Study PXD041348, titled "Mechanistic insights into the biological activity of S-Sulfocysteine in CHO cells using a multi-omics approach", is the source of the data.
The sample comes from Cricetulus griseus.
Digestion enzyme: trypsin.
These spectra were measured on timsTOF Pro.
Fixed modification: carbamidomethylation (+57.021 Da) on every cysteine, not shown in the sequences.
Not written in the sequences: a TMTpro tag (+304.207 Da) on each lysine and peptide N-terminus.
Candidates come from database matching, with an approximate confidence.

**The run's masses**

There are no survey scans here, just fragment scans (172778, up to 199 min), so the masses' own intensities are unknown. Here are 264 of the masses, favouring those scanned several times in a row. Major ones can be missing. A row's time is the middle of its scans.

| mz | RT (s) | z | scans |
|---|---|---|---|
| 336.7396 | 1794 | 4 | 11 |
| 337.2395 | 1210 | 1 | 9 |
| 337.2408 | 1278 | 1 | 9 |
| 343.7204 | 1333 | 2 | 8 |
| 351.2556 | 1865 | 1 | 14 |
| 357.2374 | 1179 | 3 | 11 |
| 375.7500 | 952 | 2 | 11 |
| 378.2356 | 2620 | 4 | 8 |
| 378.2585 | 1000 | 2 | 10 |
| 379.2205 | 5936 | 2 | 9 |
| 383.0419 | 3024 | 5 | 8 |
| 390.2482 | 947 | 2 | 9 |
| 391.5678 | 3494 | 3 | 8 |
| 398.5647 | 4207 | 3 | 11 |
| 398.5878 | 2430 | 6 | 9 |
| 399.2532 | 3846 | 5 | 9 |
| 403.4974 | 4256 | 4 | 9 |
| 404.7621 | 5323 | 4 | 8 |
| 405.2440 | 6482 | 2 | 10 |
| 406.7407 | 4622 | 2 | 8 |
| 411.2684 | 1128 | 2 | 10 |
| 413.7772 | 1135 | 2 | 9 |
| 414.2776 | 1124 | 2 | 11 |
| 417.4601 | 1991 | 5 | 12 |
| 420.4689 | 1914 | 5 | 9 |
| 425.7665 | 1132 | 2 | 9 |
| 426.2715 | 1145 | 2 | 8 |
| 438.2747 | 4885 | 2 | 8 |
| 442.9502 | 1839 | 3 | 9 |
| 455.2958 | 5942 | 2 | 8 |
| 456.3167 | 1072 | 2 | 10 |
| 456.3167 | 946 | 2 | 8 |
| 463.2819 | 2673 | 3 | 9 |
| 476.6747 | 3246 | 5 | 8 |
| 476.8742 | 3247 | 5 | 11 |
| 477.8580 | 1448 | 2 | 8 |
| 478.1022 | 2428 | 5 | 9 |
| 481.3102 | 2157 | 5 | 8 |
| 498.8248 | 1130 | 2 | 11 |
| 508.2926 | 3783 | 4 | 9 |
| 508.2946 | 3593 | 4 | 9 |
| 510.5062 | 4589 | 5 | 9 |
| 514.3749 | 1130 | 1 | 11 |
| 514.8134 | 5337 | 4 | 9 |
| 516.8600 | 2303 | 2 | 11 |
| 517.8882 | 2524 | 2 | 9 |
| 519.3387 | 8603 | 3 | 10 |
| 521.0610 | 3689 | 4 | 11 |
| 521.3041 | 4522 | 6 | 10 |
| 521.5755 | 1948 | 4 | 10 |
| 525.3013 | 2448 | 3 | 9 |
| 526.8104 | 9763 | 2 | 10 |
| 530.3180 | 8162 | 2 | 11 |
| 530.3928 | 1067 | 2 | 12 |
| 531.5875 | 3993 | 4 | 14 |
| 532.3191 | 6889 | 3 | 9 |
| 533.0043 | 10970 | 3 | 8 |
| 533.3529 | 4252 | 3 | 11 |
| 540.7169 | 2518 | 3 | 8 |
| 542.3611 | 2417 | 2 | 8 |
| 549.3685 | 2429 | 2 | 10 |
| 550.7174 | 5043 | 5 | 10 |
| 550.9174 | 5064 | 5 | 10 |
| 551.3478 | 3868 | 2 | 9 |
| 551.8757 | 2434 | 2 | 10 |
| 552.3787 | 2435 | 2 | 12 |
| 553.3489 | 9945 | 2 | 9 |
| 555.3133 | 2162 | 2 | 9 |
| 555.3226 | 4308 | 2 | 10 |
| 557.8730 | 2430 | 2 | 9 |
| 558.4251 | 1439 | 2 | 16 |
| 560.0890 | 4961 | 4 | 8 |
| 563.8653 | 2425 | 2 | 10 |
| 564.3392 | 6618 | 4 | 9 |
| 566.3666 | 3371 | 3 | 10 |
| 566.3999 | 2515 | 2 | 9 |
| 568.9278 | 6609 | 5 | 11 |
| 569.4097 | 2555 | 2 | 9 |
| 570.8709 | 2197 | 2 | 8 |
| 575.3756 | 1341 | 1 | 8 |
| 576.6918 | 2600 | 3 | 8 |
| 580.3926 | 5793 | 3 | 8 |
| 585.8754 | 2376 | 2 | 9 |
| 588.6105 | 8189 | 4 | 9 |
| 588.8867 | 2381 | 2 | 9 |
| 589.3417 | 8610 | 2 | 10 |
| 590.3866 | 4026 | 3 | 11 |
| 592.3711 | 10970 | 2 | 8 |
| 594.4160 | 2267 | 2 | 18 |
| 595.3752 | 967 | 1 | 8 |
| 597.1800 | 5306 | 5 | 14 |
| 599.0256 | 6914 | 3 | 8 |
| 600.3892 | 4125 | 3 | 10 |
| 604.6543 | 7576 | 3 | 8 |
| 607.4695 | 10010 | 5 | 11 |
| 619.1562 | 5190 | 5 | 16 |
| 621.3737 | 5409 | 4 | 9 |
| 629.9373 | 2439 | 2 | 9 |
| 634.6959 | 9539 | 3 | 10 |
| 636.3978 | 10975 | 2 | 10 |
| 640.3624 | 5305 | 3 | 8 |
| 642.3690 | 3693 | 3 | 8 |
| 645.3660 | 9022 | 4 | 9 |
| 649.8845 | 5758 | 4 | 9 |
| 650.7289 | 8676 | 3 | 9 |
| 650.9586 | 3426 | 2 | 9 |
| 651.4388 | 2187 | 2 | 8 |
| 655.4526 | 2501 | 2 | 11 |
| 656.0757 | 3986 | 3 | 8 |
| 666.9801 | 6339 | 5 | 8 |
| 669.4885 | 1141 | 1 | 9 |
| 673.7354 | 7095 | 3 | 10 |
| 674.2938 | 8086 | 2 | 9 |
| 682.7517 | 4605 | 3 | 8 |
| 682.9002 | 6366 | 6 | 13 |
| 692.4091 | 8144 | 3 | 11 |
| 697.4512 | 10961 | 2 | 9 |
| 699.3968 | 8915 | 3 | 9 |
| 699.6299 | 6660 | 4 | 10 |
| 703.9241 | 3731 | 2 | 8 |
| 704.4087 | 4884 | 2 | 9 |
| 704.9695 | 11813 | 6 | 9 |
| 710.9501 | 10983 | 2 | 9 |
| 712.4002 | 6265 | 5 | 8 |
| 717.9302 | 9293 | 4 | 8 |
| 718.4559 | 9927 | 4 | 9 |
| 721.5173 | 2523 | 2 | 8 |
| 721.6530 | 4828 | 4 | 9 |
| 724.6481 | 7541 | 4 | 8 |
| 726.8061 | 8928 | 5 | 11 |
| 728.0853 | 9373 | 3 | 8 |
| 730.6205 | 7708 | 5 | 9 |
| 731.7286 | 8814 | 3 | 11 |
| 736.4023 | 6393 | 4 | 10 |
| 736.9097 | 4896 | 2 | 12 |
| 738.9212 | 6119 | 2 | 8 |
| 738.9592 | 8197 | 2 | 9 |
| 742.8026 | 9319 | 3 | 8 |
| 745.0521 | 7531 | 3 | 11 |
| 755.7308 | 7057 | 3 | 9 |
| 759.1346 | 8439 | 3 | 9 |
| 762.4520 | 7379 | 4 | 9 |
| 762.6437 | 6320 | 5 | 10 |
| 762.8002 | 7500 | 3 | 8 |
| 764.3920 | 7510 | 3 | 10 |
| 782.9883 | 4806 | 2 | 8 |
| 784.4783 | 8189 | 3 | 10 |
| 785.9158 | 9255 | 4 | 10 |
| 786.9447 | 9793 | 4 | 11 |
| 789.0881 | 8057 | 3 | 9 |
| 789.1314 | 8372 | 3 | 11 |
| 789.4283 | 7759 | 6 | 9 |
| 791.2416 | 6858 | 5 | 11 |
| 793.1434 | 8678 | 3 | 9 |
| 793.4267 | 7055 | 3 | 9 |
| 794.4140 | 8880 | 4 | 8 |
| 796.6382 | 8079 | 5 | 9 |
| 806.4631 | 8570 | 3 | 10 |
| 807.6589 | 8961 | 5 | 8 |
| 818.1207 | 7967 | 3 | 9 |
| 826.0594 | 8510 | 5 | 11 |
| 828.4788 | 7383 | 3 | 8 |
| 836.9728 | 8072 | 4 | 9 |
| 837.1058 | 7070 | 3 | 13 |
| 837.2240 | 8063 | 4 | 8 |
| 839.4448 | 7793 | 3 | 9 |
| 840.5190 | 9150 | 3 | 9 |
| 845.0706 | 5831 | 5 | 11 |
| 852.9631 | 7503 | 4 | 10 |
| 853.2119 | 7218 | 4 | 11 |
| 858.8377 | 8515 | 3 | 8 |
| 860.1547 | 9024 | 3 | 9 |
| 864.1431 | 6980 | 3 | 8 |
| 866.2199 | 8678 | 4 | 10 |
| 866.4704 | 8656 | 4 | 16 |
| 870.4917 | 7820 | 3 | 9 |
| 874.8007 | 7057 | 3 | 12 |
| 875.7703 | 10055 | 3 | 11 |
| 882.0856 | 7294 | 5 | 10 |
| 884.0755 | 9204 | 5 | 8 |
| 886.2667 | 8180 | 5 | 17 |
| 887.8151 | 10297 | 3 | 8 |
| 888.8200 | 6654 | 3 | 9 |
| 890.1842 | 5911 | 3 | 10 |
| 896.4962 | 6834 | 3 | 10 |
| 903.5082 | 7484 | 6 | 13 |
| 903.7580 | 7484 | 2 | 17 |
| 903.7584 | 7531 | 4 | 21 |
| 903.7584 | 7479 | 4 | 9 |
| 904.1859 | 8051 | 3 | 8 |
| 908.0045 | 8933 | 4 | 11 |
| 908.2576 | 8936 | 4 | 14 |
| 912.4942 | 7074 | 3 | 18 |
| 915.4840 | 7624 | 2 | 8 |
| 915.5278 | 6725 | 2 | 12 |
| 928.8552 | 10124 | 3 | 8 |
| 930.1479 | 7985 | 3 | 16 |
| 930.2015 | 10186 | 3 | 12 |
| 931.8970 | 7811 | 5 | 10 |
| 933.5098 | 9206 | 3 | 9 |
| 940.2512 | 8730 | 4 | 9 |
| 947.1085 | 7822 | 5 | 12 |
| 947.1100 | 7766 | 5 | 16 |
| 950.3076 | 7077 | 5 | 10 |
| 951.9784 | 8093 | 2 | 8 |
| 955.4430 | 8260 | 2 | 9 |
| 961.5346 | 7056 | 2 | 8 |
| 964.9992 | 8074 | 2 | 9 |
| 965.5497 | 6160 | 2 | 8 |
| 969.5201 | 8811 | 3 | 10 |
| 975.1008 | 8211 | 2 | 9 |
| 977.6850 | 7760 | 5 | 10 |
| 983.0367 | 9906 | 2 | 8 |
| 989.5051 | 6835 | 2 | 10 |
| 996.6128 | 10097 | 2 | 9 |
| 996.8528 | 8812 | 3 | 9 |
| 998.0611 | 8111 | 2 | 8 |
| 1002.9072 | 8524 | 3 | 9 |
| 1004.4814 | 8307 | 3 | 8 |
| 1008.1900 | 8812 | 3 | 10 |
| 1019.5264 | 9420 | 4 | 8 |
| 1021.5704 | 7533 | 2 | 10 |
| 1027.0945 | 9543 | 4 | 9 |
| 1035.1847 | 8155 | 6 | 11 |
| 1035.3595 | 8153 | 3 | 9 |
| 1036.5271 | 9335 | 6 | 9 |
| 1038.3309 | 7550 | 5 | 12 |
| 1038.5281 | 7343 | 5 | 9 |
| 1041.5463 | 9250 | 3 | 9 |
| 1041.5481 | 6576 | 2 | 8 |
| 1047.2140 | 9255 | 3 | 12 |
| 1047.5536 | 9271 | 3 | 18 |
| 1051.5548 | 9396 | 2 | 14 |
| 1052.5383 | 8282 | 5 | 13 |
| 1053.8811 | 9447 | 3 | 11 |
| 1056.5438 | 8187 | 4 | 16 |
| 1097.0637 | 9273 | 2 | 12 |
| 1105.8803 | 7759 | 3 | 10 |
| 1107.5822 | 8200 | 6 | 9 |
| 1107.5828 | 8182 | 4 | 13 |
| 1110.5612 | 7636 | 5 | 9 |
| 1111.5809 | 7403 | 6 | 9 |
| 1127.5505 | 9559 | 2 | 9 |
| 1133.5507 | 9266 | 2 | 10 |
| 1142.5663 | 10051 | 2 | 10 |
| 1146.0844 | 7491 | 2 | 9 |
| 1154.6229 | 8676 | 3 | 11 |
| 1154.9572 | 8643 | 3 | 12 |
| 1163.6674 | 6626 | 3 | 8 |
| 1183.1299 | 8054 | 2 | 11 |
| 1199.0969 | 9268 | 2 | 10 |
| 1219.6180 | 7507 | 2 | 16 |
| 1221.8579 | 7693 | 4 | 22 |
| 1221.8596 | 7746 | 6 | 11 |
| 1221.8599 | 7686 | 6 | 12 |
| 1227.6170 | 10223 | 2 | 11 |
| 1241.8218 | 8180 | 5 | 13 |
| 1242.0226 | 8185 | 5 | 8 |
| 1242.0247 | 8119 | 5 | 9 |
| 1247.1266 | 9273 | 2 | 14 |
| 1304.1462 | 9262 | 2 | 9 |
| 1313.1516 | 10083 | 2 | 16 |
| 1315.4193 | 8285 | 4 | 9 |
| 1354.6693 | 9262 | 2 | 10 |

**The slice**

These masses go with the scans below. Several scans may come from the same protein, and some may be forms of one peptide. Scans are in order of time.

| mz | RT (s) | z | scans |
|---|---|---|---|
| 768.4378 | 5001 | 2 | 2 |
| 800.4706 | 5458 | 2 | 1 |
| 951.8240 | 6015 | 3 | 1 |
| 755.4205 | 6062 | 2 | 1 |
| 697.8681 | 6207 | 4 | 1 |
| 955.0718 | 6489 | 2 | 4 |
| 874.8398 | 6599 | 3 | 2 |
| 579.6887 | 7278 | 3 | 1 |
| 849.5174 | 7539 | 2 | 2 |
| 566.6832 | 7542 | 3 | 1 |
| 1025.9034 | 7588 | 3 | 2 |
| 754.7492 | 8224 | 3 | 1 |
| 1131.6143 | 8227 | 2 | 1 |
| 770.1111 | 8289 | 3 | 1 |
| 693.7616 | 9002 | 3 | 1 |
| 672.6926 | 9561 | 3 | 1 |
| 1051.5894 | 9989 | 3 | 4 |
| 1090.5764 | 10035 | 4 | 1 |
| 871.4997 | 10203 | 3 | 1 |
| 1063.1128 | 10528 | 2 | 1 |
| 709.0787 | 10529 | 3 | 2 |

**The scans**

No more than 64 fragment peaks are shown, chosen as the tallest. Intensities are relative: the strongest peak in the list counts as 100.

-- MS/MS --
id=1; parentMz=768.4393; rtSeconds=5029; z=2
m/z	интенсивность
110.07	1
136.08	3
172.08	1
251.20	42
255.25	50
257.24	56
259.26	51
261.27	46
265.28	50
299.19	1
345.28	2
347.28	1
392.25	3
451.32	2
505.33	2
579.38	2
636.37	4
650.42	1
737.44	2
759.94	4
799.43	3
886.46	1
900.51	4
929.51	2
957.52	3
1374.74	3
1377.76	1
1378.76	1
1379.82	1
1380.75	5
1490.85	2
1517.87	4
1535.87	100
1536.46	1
Candidates: {"SLMYSAQK": "90%"}
Protein: 1-phosphatidylinositol 4,5-bisphosphate phosphodiesterase gamma (Plcg1, A0A9J7K9A8)
Fragment annotation:
mz,ion
1535.87,precursor
636.37,b3
900.51,y5
957.52,b6
799.43,b4
392.25,b1
136.08,Imm-Y
579.38,y2
737.44,y4
505.33,b2
929.51,a6
451.32,y1
886.46,b5
650.42,y3

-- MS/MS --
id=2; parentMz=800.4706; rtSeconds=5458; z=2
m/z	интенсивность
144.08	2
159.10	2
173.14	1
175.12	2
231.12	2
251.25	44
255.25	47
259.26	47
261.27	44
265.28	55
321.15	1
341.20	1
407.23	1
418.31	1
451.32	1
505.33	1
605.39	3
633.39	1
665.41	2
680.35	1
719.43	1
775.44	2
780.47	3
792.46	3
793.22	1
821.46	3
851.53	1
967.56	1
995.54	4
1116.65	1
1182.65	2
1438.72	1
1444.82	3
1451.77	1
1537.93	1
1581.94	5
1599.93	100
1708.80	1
Candidates: {"SLQFTNPGK": "90%"}
Protein: ARL14 effector protein (Arl14ep, G3GZ99)
Fragment annotation:
mz,ion
1599.93,precursor
995.54,b6
605.39,y3
780.47,b4
451.32,y1
967.56,y6
719.43,y4
633.39,b3
505.33,b2

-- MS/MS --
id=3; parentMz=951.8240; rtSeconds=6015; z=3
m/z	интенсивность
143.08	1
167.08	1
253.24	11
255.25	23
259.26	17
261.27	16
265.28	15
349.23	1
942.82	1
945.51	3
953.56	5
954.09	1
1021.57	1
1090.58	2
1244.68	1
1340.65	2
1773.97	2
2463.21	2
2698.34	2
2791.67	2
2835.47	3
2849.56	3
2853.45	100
Candidates: {"SPSASSLSSMSSMASSVSSKPSR": "60%"}
Protein: CAP-Gly domain-containing linker protein 1 isoform X1 (Clip1, A0A9J7GTR7), if the peptide is right
Fragment annotation:
mz,ion
2853.45,precursor
1090.58,b9-18

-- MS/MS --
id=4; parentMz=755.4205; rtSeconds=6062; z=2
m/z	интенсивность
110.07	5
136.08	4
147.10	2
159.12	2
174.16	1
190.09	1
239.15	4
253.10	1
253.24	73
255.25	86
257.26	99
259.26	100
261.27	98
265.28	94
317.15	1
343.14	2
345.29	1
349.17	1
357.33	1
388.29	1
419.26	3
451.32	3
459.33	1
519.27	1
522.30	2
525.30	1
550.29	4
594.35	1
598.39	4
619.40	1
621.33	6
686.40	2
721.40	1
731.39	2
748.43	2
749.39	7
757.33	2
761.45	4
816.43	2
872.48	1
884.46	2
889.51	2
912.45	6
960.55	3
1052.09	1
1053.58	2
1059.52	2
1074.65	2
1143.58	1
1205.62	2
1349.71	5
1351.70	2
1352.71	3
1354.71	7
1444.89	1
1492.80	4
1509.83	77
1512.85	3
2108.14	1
Candidates: {"NMAQYFK": "90%"}
Protein: 1-phosphatidylinositol 4,5-bisphosphate phosphodiesterase gamma (Plcg1, A0A9J7K9A8)
Fragment annotation:
mz,ion
1509.83,precursor
749.39,b4
912.45,b5
621.33,b3
761.45,y3
598.39,y2
136.08,Imm-Y
550.29,b2
451.32,y1
419.26,b1
960.55,y5
1059.52,b6
522.30,a2
731.39,b4-18
884.46,a5
889.51,y4
721.40,a4
872.48,y4-17

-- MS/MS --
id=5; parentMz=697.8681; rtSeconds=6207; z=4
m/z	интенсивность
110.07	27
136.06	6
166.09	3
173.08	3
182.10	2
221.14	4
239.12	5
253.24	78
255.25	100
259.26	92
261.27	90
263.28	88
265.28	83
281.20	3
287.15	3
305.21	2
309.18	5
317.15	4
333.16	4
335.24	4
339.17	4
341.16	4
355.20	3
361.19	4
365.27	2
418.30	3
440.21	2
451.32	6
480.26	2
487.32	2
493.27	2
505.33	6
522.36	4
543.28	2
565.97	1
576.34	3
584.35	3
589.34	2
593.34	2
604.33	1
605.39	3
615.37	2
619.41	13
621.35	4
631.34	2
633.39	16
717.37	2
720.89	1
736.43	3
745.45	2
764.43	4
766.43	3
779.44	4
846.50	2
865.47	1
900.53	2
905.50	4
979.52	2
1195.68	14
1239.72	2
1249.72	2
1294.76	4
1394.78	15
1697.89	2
Candidates: {"ISQMTNLQELHLCHCPAK": "90%"}
Protein: Volume-regulated anion channel subunit LRRC8D (Lrrc8d, G3HSC6)
Fragment annotation:
mz,ion
110.07,Imm-H
633.39,b3
619.41,y3
505.33,b2
451.32,y1
779.44,y4
522.36,y2
764.43,b4
418.30,b1
736.43,a4
605.39,a3
979.52,b6
487.32,b2-18
305.21,intact tag
615.37,b3-18
865.47,b5

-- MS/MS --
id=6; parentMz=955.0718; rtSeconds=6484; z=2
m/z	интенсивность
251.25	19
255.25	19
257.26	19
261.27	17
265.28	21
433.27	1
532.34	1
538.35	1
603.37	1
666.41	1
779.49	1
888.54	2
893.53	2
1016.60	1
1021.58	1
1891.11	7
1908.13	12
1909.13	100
Candidates: {"QVATALQNLQSK": "90%"}
Protein: Vinculin (I79_002180, G3GWQ1)
Fragment annotation:
mz,ion
1909.13,precursor
893.53,y5
888.54,b6
532.34,b2
603.37,b3
433.27,b1
1021.58,y6
538.35,y2
1016.60,b7
779.49,y4
666.41,y3

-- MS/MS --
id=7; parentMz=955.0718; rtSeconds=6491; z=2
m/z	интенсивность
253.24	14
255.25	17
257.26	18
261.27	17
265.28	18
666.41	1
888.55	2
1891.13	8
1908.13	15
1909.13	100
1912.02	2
Candidates: {"QVATALQNLQSK": "60%"}
Protein: Vinculin (I79_002180, G3GWQ1), if the peptide is right
Fragment annotation:
mz,ion
1909.13,precursor
888.55,b6
666.41,y3

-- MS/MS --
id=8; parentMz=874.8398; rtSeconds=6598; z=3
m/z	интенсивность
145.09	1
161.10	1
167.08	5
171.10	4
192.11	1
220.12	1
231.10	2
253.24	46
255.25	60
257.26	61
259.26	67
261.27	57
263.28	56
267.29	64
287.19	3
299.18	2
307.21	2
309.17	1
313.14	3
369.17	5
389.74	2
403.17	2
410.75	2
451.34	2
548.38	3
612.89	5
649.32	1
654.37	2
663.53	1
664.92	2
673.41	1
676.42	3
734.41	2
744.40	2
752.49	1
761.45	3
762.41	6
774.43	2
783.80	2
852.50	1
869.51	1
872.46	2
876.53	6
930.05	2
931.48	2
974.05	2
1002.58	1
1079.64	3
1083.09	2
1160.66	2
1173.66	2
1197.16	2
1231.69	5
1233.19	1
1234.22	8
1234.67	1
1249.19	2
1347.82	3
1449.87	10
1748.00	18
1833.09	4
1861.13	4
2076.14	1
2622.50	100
Candidates: {"CPSILGGLAPEKDQPK": "90%"}
Protein: CCR4-NOT transcription complex subunit 1 isoform 1 (H671_3g9300, A0A061I9G1)
Fragment annotation:
mz,ion
2622.50,precursor
1748.00,y11
1449.87,y7
762.41,b4
1861.13,y12
676.42,y3
548.38,y2
1079.64,y15^2
974.05,b13^2
774.43,y4-17
744.40,b4-18
1173.66,b9
649.32,b3

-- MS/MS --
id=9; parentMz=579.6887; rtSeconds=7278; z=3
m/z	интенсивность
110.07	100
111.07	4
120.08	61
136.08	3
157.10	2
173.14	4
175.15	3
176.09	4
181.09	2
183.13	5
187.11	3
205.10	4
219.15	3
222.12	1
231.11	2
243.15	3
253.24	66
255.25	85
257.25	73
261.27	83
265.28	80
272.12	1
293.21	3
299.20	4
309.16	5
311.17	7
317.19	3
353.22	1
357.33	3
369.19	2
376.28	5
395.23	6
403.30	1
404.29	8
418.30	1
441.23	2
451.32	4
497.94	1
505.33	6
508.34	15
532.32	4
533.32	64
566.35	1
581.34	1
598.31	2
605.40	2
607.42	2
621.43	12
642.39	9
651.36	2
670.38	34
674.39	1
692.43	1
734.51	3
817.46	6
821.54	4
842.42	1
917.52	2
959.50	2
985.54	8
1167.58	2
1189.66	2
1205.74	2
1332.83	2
Candidates: {"VEHFVSILGK": "99%"}
Protein: Volume-regulated anion channel subunit LRRC8D (Lrrc8d, G3HSC6)
Fragment annotation:
mz,ion
110.07,Imm-H
533.32,b2
120.08,Imm-F
670.38,b3
508.34,y2
621.43,y3
642.39,a3
404.29,b1
985.54,b6-18
817.46,b4
505.33,a2
451.32,y1
821.54,y5
734.51,y4

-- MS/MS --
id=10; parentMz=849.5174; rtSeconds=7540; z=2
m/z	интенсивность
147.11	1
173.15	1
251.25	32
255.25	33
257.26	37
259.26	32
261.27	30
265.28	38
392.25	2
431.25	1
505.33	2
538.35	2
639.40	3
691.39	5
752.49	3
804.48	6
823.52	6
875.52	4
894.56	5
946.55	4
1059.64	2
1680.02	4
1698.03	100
Candidates: {"SLGEIAALTSK": "90%"}
Protein: Vinculin (I79_002180, G3GWQ1)
Fragment annotation:
mz,ion
1698.03,precursor
823.52,y5
804.48,b5
691.39,b4
894.56,y6
875.52,b6
946.55,b7
639.40,y3
752.49,y4
505.33,b2
392.25,b1
1059.64,b8
538.35,y2

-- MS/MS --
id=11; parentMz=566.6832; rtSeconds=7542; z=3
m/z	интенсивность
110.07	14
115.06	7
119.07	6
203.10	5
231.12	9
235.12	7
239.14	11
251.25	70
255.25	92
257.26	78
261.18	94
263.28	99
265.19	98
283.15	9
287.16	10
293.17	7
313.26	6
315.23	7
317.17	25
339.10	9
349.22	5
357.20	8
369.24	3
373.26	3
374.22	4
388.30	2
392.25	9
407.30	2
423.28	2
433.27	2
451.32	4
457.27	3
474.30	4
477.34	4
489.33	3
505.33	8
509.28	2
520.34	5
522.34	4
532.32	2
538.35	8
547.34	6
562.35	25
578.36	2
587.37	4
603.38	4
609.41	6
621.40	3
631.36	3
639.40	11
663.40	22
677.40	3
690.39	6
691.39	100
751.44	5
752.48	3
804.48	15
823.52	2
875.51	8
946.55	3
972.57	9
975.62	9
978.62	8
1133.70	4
Same neutral mass as scan 10, at another charge and at about the same time. The peaks in common include that scan's b4, b5, b6, b7, y2, y3, y4 and y5.
Candidates: {"SLGEIAALTSK": "99%"}
Protein: Vinculin (I79_002180, G3GWQ1)
Fragment annotation:
mz,ion
691.39,b4
562.35,b3
663.40,a4
804.48,b5
639.40,y3
392.25,b1
875.51,b6
505.33,b2
538.35,y2
520.34,y2-18
451.32,y1
477.34,a2
752.48,y4
946.55,b7
621.40,y3-18
823.52,y5

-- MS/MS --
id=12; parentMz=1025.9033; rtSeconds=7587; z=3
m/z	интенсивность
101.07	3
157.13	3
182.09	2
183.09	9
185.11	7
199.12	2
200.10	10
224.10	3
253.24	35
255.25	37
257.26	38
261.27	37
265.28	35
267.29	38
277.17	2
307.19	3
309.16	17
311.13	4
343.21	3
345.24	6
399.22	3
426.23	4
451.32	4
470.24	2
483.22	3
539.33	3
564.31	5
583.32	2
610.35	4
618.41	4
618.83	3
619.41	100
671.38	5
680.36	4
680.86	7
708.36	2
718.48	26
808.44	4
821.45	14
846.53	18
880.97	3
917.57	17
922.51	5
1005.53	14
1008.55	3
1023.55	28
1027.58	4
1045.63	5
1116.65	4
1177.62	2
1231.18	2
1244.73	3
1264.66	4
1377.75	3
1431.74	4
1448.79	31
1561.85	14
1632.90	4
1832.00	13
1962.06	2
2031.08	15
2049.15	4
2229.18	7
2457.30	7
Candidates: {"MQGSITTPGSIALAQAQAQAQVPAK": "99%"}
Protein: CCR4-NOT transcription complex subunit 1 isoform 1 (H671_3g9300, A0A061I9G1)
Fragment annotation:
mz,ion
619.41,y3
1448.79,b12
1023.55,b7
718.48,y4
846.53,y5
917.57,y6
2031.08,b18
821.45,b5
1005.53,b7-18
1561.85,b13
1832.00,b16
200.10,internal-AQ
2457.30,b22
564.31,b2
1045.63,y7
922.51,b6
451.32,y1
1632.90,b14
1431.74,b12-17
426.23,internal-PGSIA
1264.66,b10
1377.75,b11
101.07,Imm-Q
1244.73,y9
1177.62,b9
708.36,b4

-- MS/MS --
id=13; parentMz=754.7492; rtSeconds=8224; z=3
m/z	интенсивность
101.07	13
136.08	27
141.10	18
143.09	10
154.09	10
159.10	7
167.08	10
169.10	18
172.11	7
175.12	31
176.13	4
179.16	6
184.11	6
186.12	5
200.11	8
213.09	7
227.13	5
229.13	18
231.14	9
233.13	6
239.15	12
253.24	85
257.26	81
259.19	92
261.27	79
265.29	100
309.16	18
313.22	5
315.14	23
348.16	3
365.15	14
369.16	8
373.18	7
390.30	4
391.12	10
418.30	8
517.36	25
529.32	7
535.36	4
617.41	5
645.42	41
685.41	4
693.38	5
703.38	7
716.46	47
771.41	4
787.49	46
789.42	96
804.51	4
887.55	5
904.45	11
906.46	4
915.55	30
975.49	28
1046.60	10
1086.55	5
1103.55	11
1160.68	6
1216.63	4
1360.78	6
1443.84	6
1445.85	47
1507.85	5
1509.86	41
Candidates: {"LVQAAQMLQADPYSVPAR": "99%"}
Protein: Vinculin (I79_002180, G3GWQ1)
Fragment annotation:
mz,ion
789.42,y7
716.46,b4
787.49,b5
645.42,b3
175.12,y1
915.55,b6
975.49,y9
136.08,Imm-Y
517.36,b2
229.13,y2-17
1103.55,y10
904.45,y8
1046.60,b7
418.30,b1
529.32,y5
887.55,a6
390.30,a1
1216.63,y11
771.41,y7-18
348.16,internal-PYS

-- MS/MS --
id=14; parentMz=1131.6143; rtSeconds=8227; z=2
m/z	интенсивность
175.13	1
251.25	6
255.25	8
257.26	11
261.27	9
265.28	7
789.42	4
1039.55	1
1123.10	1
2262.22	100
Candidates: {"LVQAAQMLQADPYSVPAR": "60%"}
Protein: Vinculin (I79_002180, G3GWQ1), if the peptide is right
Fragment annotation:
mz,ion
2262.22,precursor
789.42,y7
1123.10,precursor-17^2

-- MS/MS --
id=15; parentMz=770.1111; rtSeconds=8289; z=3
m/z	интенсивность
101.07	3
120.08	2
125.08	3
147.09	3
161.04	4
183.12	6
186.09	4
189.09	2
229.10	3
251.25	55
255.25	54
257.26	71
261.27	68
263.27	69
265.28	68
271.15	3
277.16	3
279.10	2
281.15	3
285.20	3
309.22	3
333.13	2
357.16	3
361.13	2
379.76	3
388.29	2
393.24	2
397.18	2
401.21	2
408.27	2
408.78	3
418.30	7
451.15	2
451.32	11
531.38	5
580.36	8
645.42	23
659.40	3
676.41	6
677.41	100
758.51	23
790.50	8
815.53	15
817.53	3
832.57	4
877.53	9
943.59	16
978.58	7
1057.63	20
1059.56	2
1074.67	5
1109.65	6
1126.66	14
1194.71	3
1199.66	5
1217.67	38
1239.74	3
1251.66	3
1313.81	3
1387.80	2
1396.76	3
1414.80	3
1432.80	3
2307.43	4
Candidates: {"ILNLGQNCITSLPEK": "99%"}
Protein: Volume-regulated anion channel subunit LRRC8D (Lrrc8d, G3HSC6)
Fragment annotation:
mz,ion
677.41,y3
1217.67,b8
645.42,b3
758.51,b4
1057.63,b7
943.59,b6
815.53,b5
451.32,y1
877.53,y5
580.36,y2
790.50,y4
418.30,b1
978.58,y6
531.38,b2
1199.66,b8-18
659.40,y3-18

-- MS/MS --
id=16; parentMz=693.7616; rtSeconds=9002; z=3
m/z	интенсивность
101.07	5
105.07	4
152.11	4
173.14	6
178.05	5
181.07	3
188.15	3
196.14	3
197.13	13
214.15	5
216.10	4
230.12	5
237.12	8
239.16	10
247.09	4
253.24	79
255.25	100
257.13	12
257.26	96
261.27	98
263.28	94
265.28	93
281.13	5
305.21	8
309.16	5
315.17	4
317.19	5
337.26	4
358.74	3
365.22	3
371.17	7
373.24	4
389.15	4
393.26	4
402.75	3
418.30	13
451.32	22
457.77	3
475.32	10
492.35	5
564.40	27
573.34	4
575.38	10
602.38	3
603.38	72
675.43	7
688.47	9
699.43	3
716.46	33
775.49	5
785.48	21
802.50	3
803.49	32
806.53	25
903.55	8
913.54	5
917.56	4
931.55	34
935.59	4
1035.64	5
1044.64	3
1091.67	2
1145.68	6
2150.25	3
Candidates: {"IGQLSQLTQLELK": "99%"}
Protein: Volume-regulated anion channel subunit LRRC8D (Lrrc8d, G3HSC6)
Fragment annotation:
mz,ion
603.38,b3
931.55,b6
716.46,b4
803.49,b5
564.40,y2
806.53,y4
451.32,y1
785.48,b5-18
418.30,b1
575.38,a3
475.32,b2
688.47,a4
305.21,intact tag
675.43,y3-18
1145.68,b8
913.54,b6-18
1035.64,y6
917.56,y5-17
699.43,b4-17
1044.64,b7

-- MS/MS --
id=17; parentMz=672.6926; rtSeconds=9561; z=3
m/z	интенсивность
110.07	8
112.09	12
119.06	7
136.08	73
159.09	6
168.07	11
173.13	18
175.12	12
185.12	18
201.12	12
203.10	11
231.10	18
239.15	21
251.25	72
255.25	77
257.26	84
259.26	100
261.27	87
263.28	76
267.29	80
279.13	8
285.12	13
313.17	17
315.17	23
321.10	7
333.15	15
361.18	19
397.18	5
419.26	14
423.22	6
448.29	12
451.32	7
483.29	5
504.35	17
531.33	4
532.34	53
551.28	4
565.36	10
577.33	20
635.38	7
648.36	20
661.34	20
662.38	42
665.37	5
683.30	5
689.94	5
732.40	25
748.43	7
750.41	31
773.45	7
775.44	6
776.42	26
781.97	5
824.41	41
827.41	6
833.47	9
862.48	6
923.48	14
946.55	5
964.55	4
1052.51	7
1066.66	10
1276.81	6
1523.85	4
Candidates: {"GGIMSLTEVYCLVNR": "99%"}
Protein: Vacuolar protein-sorting-associated protein 36 (H671_1g2833, A0A061IPK7)
Fragment annotation:
mz,ion
136.08,Imm-Y
532.34,b3
824.41,y6
750.41,b5
732.40,b5-18
661.34,y5
504.35,a3
923.48,y7
419.26,b2
112.09,Imm-R-17
175.12,y1
1052.51,y8
946.55,b7-18
964.55,b7

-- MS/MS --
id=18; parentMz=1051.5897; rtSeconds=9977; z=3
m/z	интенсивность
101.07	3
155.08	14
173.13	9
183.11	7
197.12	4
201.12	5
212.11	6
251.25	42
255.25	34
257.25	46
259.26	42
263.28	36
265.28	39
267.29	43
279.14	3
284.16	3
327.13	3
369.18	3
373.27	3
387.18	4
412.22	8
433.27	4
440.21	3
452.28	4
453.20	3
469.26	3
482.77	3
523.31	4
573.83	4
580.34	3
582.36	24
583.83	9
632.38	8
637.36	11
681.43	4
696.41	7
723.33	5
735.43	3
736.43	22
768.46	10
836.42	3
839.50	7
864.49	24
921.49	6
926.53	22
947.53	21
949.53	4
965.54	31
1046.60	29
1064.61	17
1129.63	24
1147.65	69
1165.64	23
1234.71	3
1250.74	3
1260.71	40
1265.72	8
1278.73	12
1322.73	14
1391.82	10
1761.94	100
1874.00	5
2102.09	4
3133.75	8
Candidates: no confident match

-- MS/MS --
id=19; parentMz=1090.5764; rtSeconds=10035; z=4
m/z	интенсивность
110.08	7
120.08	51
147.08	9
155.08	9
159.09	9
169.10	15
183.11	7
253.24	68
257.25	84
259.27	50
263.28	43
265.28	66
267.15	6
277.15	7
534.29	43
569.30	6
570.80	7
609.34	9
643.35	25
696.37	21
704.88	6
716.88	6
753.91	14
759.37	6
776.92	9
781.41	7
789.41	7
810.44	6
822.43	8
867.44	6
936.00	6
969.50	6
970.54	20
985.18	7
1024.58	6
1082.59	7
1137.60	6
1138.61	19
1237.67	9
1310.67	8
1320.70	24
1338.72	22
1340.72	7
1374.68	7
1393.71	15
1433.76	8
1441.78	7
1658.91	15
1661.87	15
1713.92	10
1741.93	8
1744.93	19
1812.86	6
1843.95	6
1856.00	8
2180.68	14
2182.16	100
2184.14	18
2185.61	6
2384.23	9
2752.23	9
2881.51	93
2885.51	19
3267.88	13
Candidates: unknown

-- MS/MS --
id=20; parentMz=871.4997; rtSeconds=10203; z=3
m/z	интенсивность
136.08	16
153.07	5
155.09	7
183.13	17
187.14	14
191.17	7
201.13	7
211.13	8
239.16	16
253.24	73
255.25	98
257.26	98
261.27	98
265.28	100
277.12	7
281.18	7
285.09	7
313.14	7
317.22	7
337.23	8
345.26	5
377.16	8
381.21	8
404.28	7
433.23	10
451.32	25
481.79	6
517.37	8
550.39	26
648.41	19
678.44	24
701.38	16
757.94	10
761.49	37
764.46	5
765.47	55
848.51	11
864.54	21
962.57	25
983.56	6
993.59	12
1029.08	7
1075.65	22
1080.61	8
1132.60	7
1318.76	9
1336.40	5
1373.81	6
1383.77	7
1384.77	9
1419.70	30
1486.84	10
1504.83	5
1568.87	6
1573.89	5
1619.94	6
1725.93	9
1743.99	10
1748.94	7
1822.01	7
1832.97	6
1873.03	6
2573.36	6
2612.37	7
Candidates: {"VLMLSNLQDTLSEVSQVK": "99%"}
Protein: CAP-Gly domain-containing linker protein 1 isoform X1 (Clip1, A0A9J7GTR7)
Fragment annotation:
mz,ion
765.47,y4
761.49,b4
550.39,y2
962.57,b6
451.32,y1
678.44,y3
1075.65,b7
864.54,y5
648.41,b3
993.59,y6
848.51,b5
1080.61,y7
517.37,b2
404.28,b1
1748.94,b13

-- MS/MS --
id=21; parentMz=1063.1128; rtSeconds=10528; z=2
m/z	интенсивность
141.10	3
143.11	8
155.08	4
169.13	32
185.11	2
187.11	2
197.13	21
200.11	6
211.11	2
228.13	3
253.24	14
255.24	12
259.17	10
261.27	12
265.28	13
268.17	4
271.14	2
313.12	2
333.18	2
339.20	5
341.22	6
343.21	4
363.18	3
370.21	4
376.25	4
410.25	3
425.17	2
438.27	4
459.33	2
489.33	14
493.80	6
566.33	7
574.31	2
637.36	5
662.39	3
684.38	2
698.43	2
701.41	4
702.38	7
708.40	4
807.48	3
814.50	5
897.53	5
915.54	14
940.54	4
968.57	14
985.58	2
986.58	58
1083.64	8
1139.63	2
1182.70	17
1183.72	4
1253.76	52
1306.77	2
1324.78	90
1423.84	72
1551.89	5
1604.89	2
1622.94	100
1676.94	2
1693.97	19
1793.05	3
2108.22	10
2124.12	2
Candidates: {"AIPDLTAPVAAVQAAVSNL": "99%"}
Protein: Vinculin (I79_002180, G3GWQ1)
Fragment annotation:
mz,ion
1622.94,b14
1324.78,b11
1423.84,b12
986.58,b7
1253.76,b10
197.13,internal-PV
1693.97,b15
1182.70,b9
968.57,b7-18
489.33,b2
915.54,b6
1083.64,b8
702.38,y7
566.33,internal-PVAAVQ
814.50,b5
339.20,internal-APVA
1551.89,b13
897.53,b6-18
438.27,internal-PVAAV
376.25,b1
701.41,b4
228.13,y2-18
1793.05,b16
187.11,internal-VS
1306.77,b11-18
271.14,internal-QAA
333.18,y3
574.31,y6
1139.63,y12
1676.94,b15-17
684.38,y7-18

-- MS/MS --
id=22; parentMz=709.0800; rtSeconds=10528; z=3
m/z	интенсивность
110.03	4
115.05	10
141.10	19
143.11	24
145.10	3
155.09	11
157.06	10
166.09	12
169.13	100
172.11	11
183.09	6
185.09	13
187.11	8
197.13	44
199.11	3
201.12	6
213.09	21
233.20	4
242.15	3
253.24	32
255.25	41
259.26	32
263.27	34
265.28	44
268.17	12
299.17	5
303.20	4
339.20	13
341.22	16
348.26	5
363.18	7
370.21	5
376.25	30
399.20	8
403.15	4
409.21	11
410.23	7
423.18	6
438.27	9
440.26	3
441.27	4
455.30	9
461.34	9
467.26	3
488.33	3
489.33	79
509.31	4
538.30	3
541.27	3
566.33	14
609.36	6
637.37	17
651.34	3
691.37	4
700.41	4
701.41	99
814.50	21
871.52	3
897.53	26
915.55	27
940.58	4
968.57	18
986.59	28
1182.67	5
Same neutral mass as scan 21, in a different charge state and at about the same time. Shared peaks include that scan's b1, b2, b4, b5, b6 and b7.
Candidates: {"AIPDLTAPVAAVQAAVSNL": "80%"}
Protein: Vinculin (I79_002180, G3GWQ1), if the peptide is right
Fragment annotation:
mz,ion
701.41,b4
489.33,b2
376.25,b1
986.59,b7
915.55,b6
897.53,b6-18
814.50,b5
968.57,b7-18
341.22,internal-VAAV
566.33,internal-PVAAVQ
339.20,internal-APVA
268.17,internal-APV
461.34,a2
438.27,internal-PVAAV
370.21,internal-AAVQ
299.17,internal-AVQ
348.26,a1
242.15,internal-VAA

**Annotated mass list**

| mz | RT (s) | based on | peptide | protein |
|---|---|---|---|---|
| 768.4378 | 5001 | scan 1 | SLMYSAQK | Plcg1 |
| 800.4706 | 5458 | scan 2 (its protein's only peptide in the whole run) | SLQFTNPGK | Arl14ep (rests on one peptide) |
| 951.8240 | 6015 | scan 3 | SPSASSLSSMSSMASSVSSKPSR (uncertain) | Clip1, if the peptide is right |
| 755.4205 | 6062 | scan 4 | NMAQYFK | Plcg1 |
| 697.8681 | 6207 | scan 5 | ISQMTNLQELHLCHCPAK | Lrrc8d |
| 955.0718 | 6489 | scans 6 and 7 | QVATALQNLQSK | Vinculin (G3GWQ1) |
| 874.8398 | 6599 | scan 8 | CPSILGGLAPEKDQPK | CCR4-NOT transcription complex subunit 1 isoform 1 (A0A061I9G1) |
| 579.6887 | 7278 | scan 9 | VEHFVSILGK | Lrrc8d |
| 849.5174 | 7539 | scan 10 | SLGEIAALTSK | Vinculin (G3GWQ1) |
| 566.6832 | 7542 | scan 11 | SLGEIAALTSK | Vinculin (G3GWQ1) |
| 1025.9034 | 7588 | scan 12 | MQGSITTPGSIALAQAQAQAQVPAK | CCR4-NOT transcription complex subunit 1 isoform 1 (A0A061I9G1) |
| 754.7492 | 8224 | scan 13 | LVQAAQMLQADPYSVPAR | Vinculin (G3GWQ1) |
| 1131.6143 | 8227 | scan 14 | LVQAAQMLQADPYSVPAR (uncertain) | Vinculin (G3GWQ1), if the peptide is right |
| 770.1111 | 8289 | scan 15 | ILNLGQNCITSLPEK | Lrrc8d |
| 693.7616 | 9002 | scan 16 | IGQLSQLTQLELK | Lrrc8d |
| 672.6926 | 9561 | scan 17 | GGIMSLTEVYCLVNR | Vacuolar protein-sorting-associated protein 36 (A0A061IPK7) |
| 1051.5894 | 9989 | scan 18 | not assigned | - |
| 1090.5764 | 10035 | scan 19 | not assigned | - |
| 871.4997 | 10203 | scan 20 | VLMLSNLQDTLSEVSQVK | Clip1 |
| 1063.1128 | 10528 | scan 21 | AIPDLTAPVAAVQAAVSNL | Vinculin (G3GWQ1) |
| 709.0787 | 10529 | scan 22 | AIPDLTAPVAAVQAAVSNL (uncertain) | Vinculin (G3GWQ1), if the peptide is right |

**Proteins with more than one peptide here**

- Scans 1 and 4: 2 peptides of 1-phosphatidylinositol 4,5-bisphosphate phosphodiesterase gamma (Plcg1, A0A9J7K9A8). These scans cover residues 219-226 and 425-431 of its 1320 residues.
- Scans 5, 9, 15 and 16: 4 peptides of Volume-regulated anion channel subunit LRRC8D (Lrrc8d, G3HSC6). These scans cover residues 190-199, 506-523 and 776-803 of its 855 residues.
- Scans 6, 10, 11, 13 and 21: 4 peptides of Vinculin (I79_002180, G3GWQ1). These scans cover residues 36-54, 88-105, 443-453 and 474-485 of its 1143 residues. Scans 7, 14 and 22 may belong here too.
- Scans 8 and 12: 2 peptides of CCR4-NOT transcription complex subunit 1 isoform 1 (H671_3g9300, A0A061I9G1). These scans cover residues 624-639 and 1005-1029 of its 2423 residues.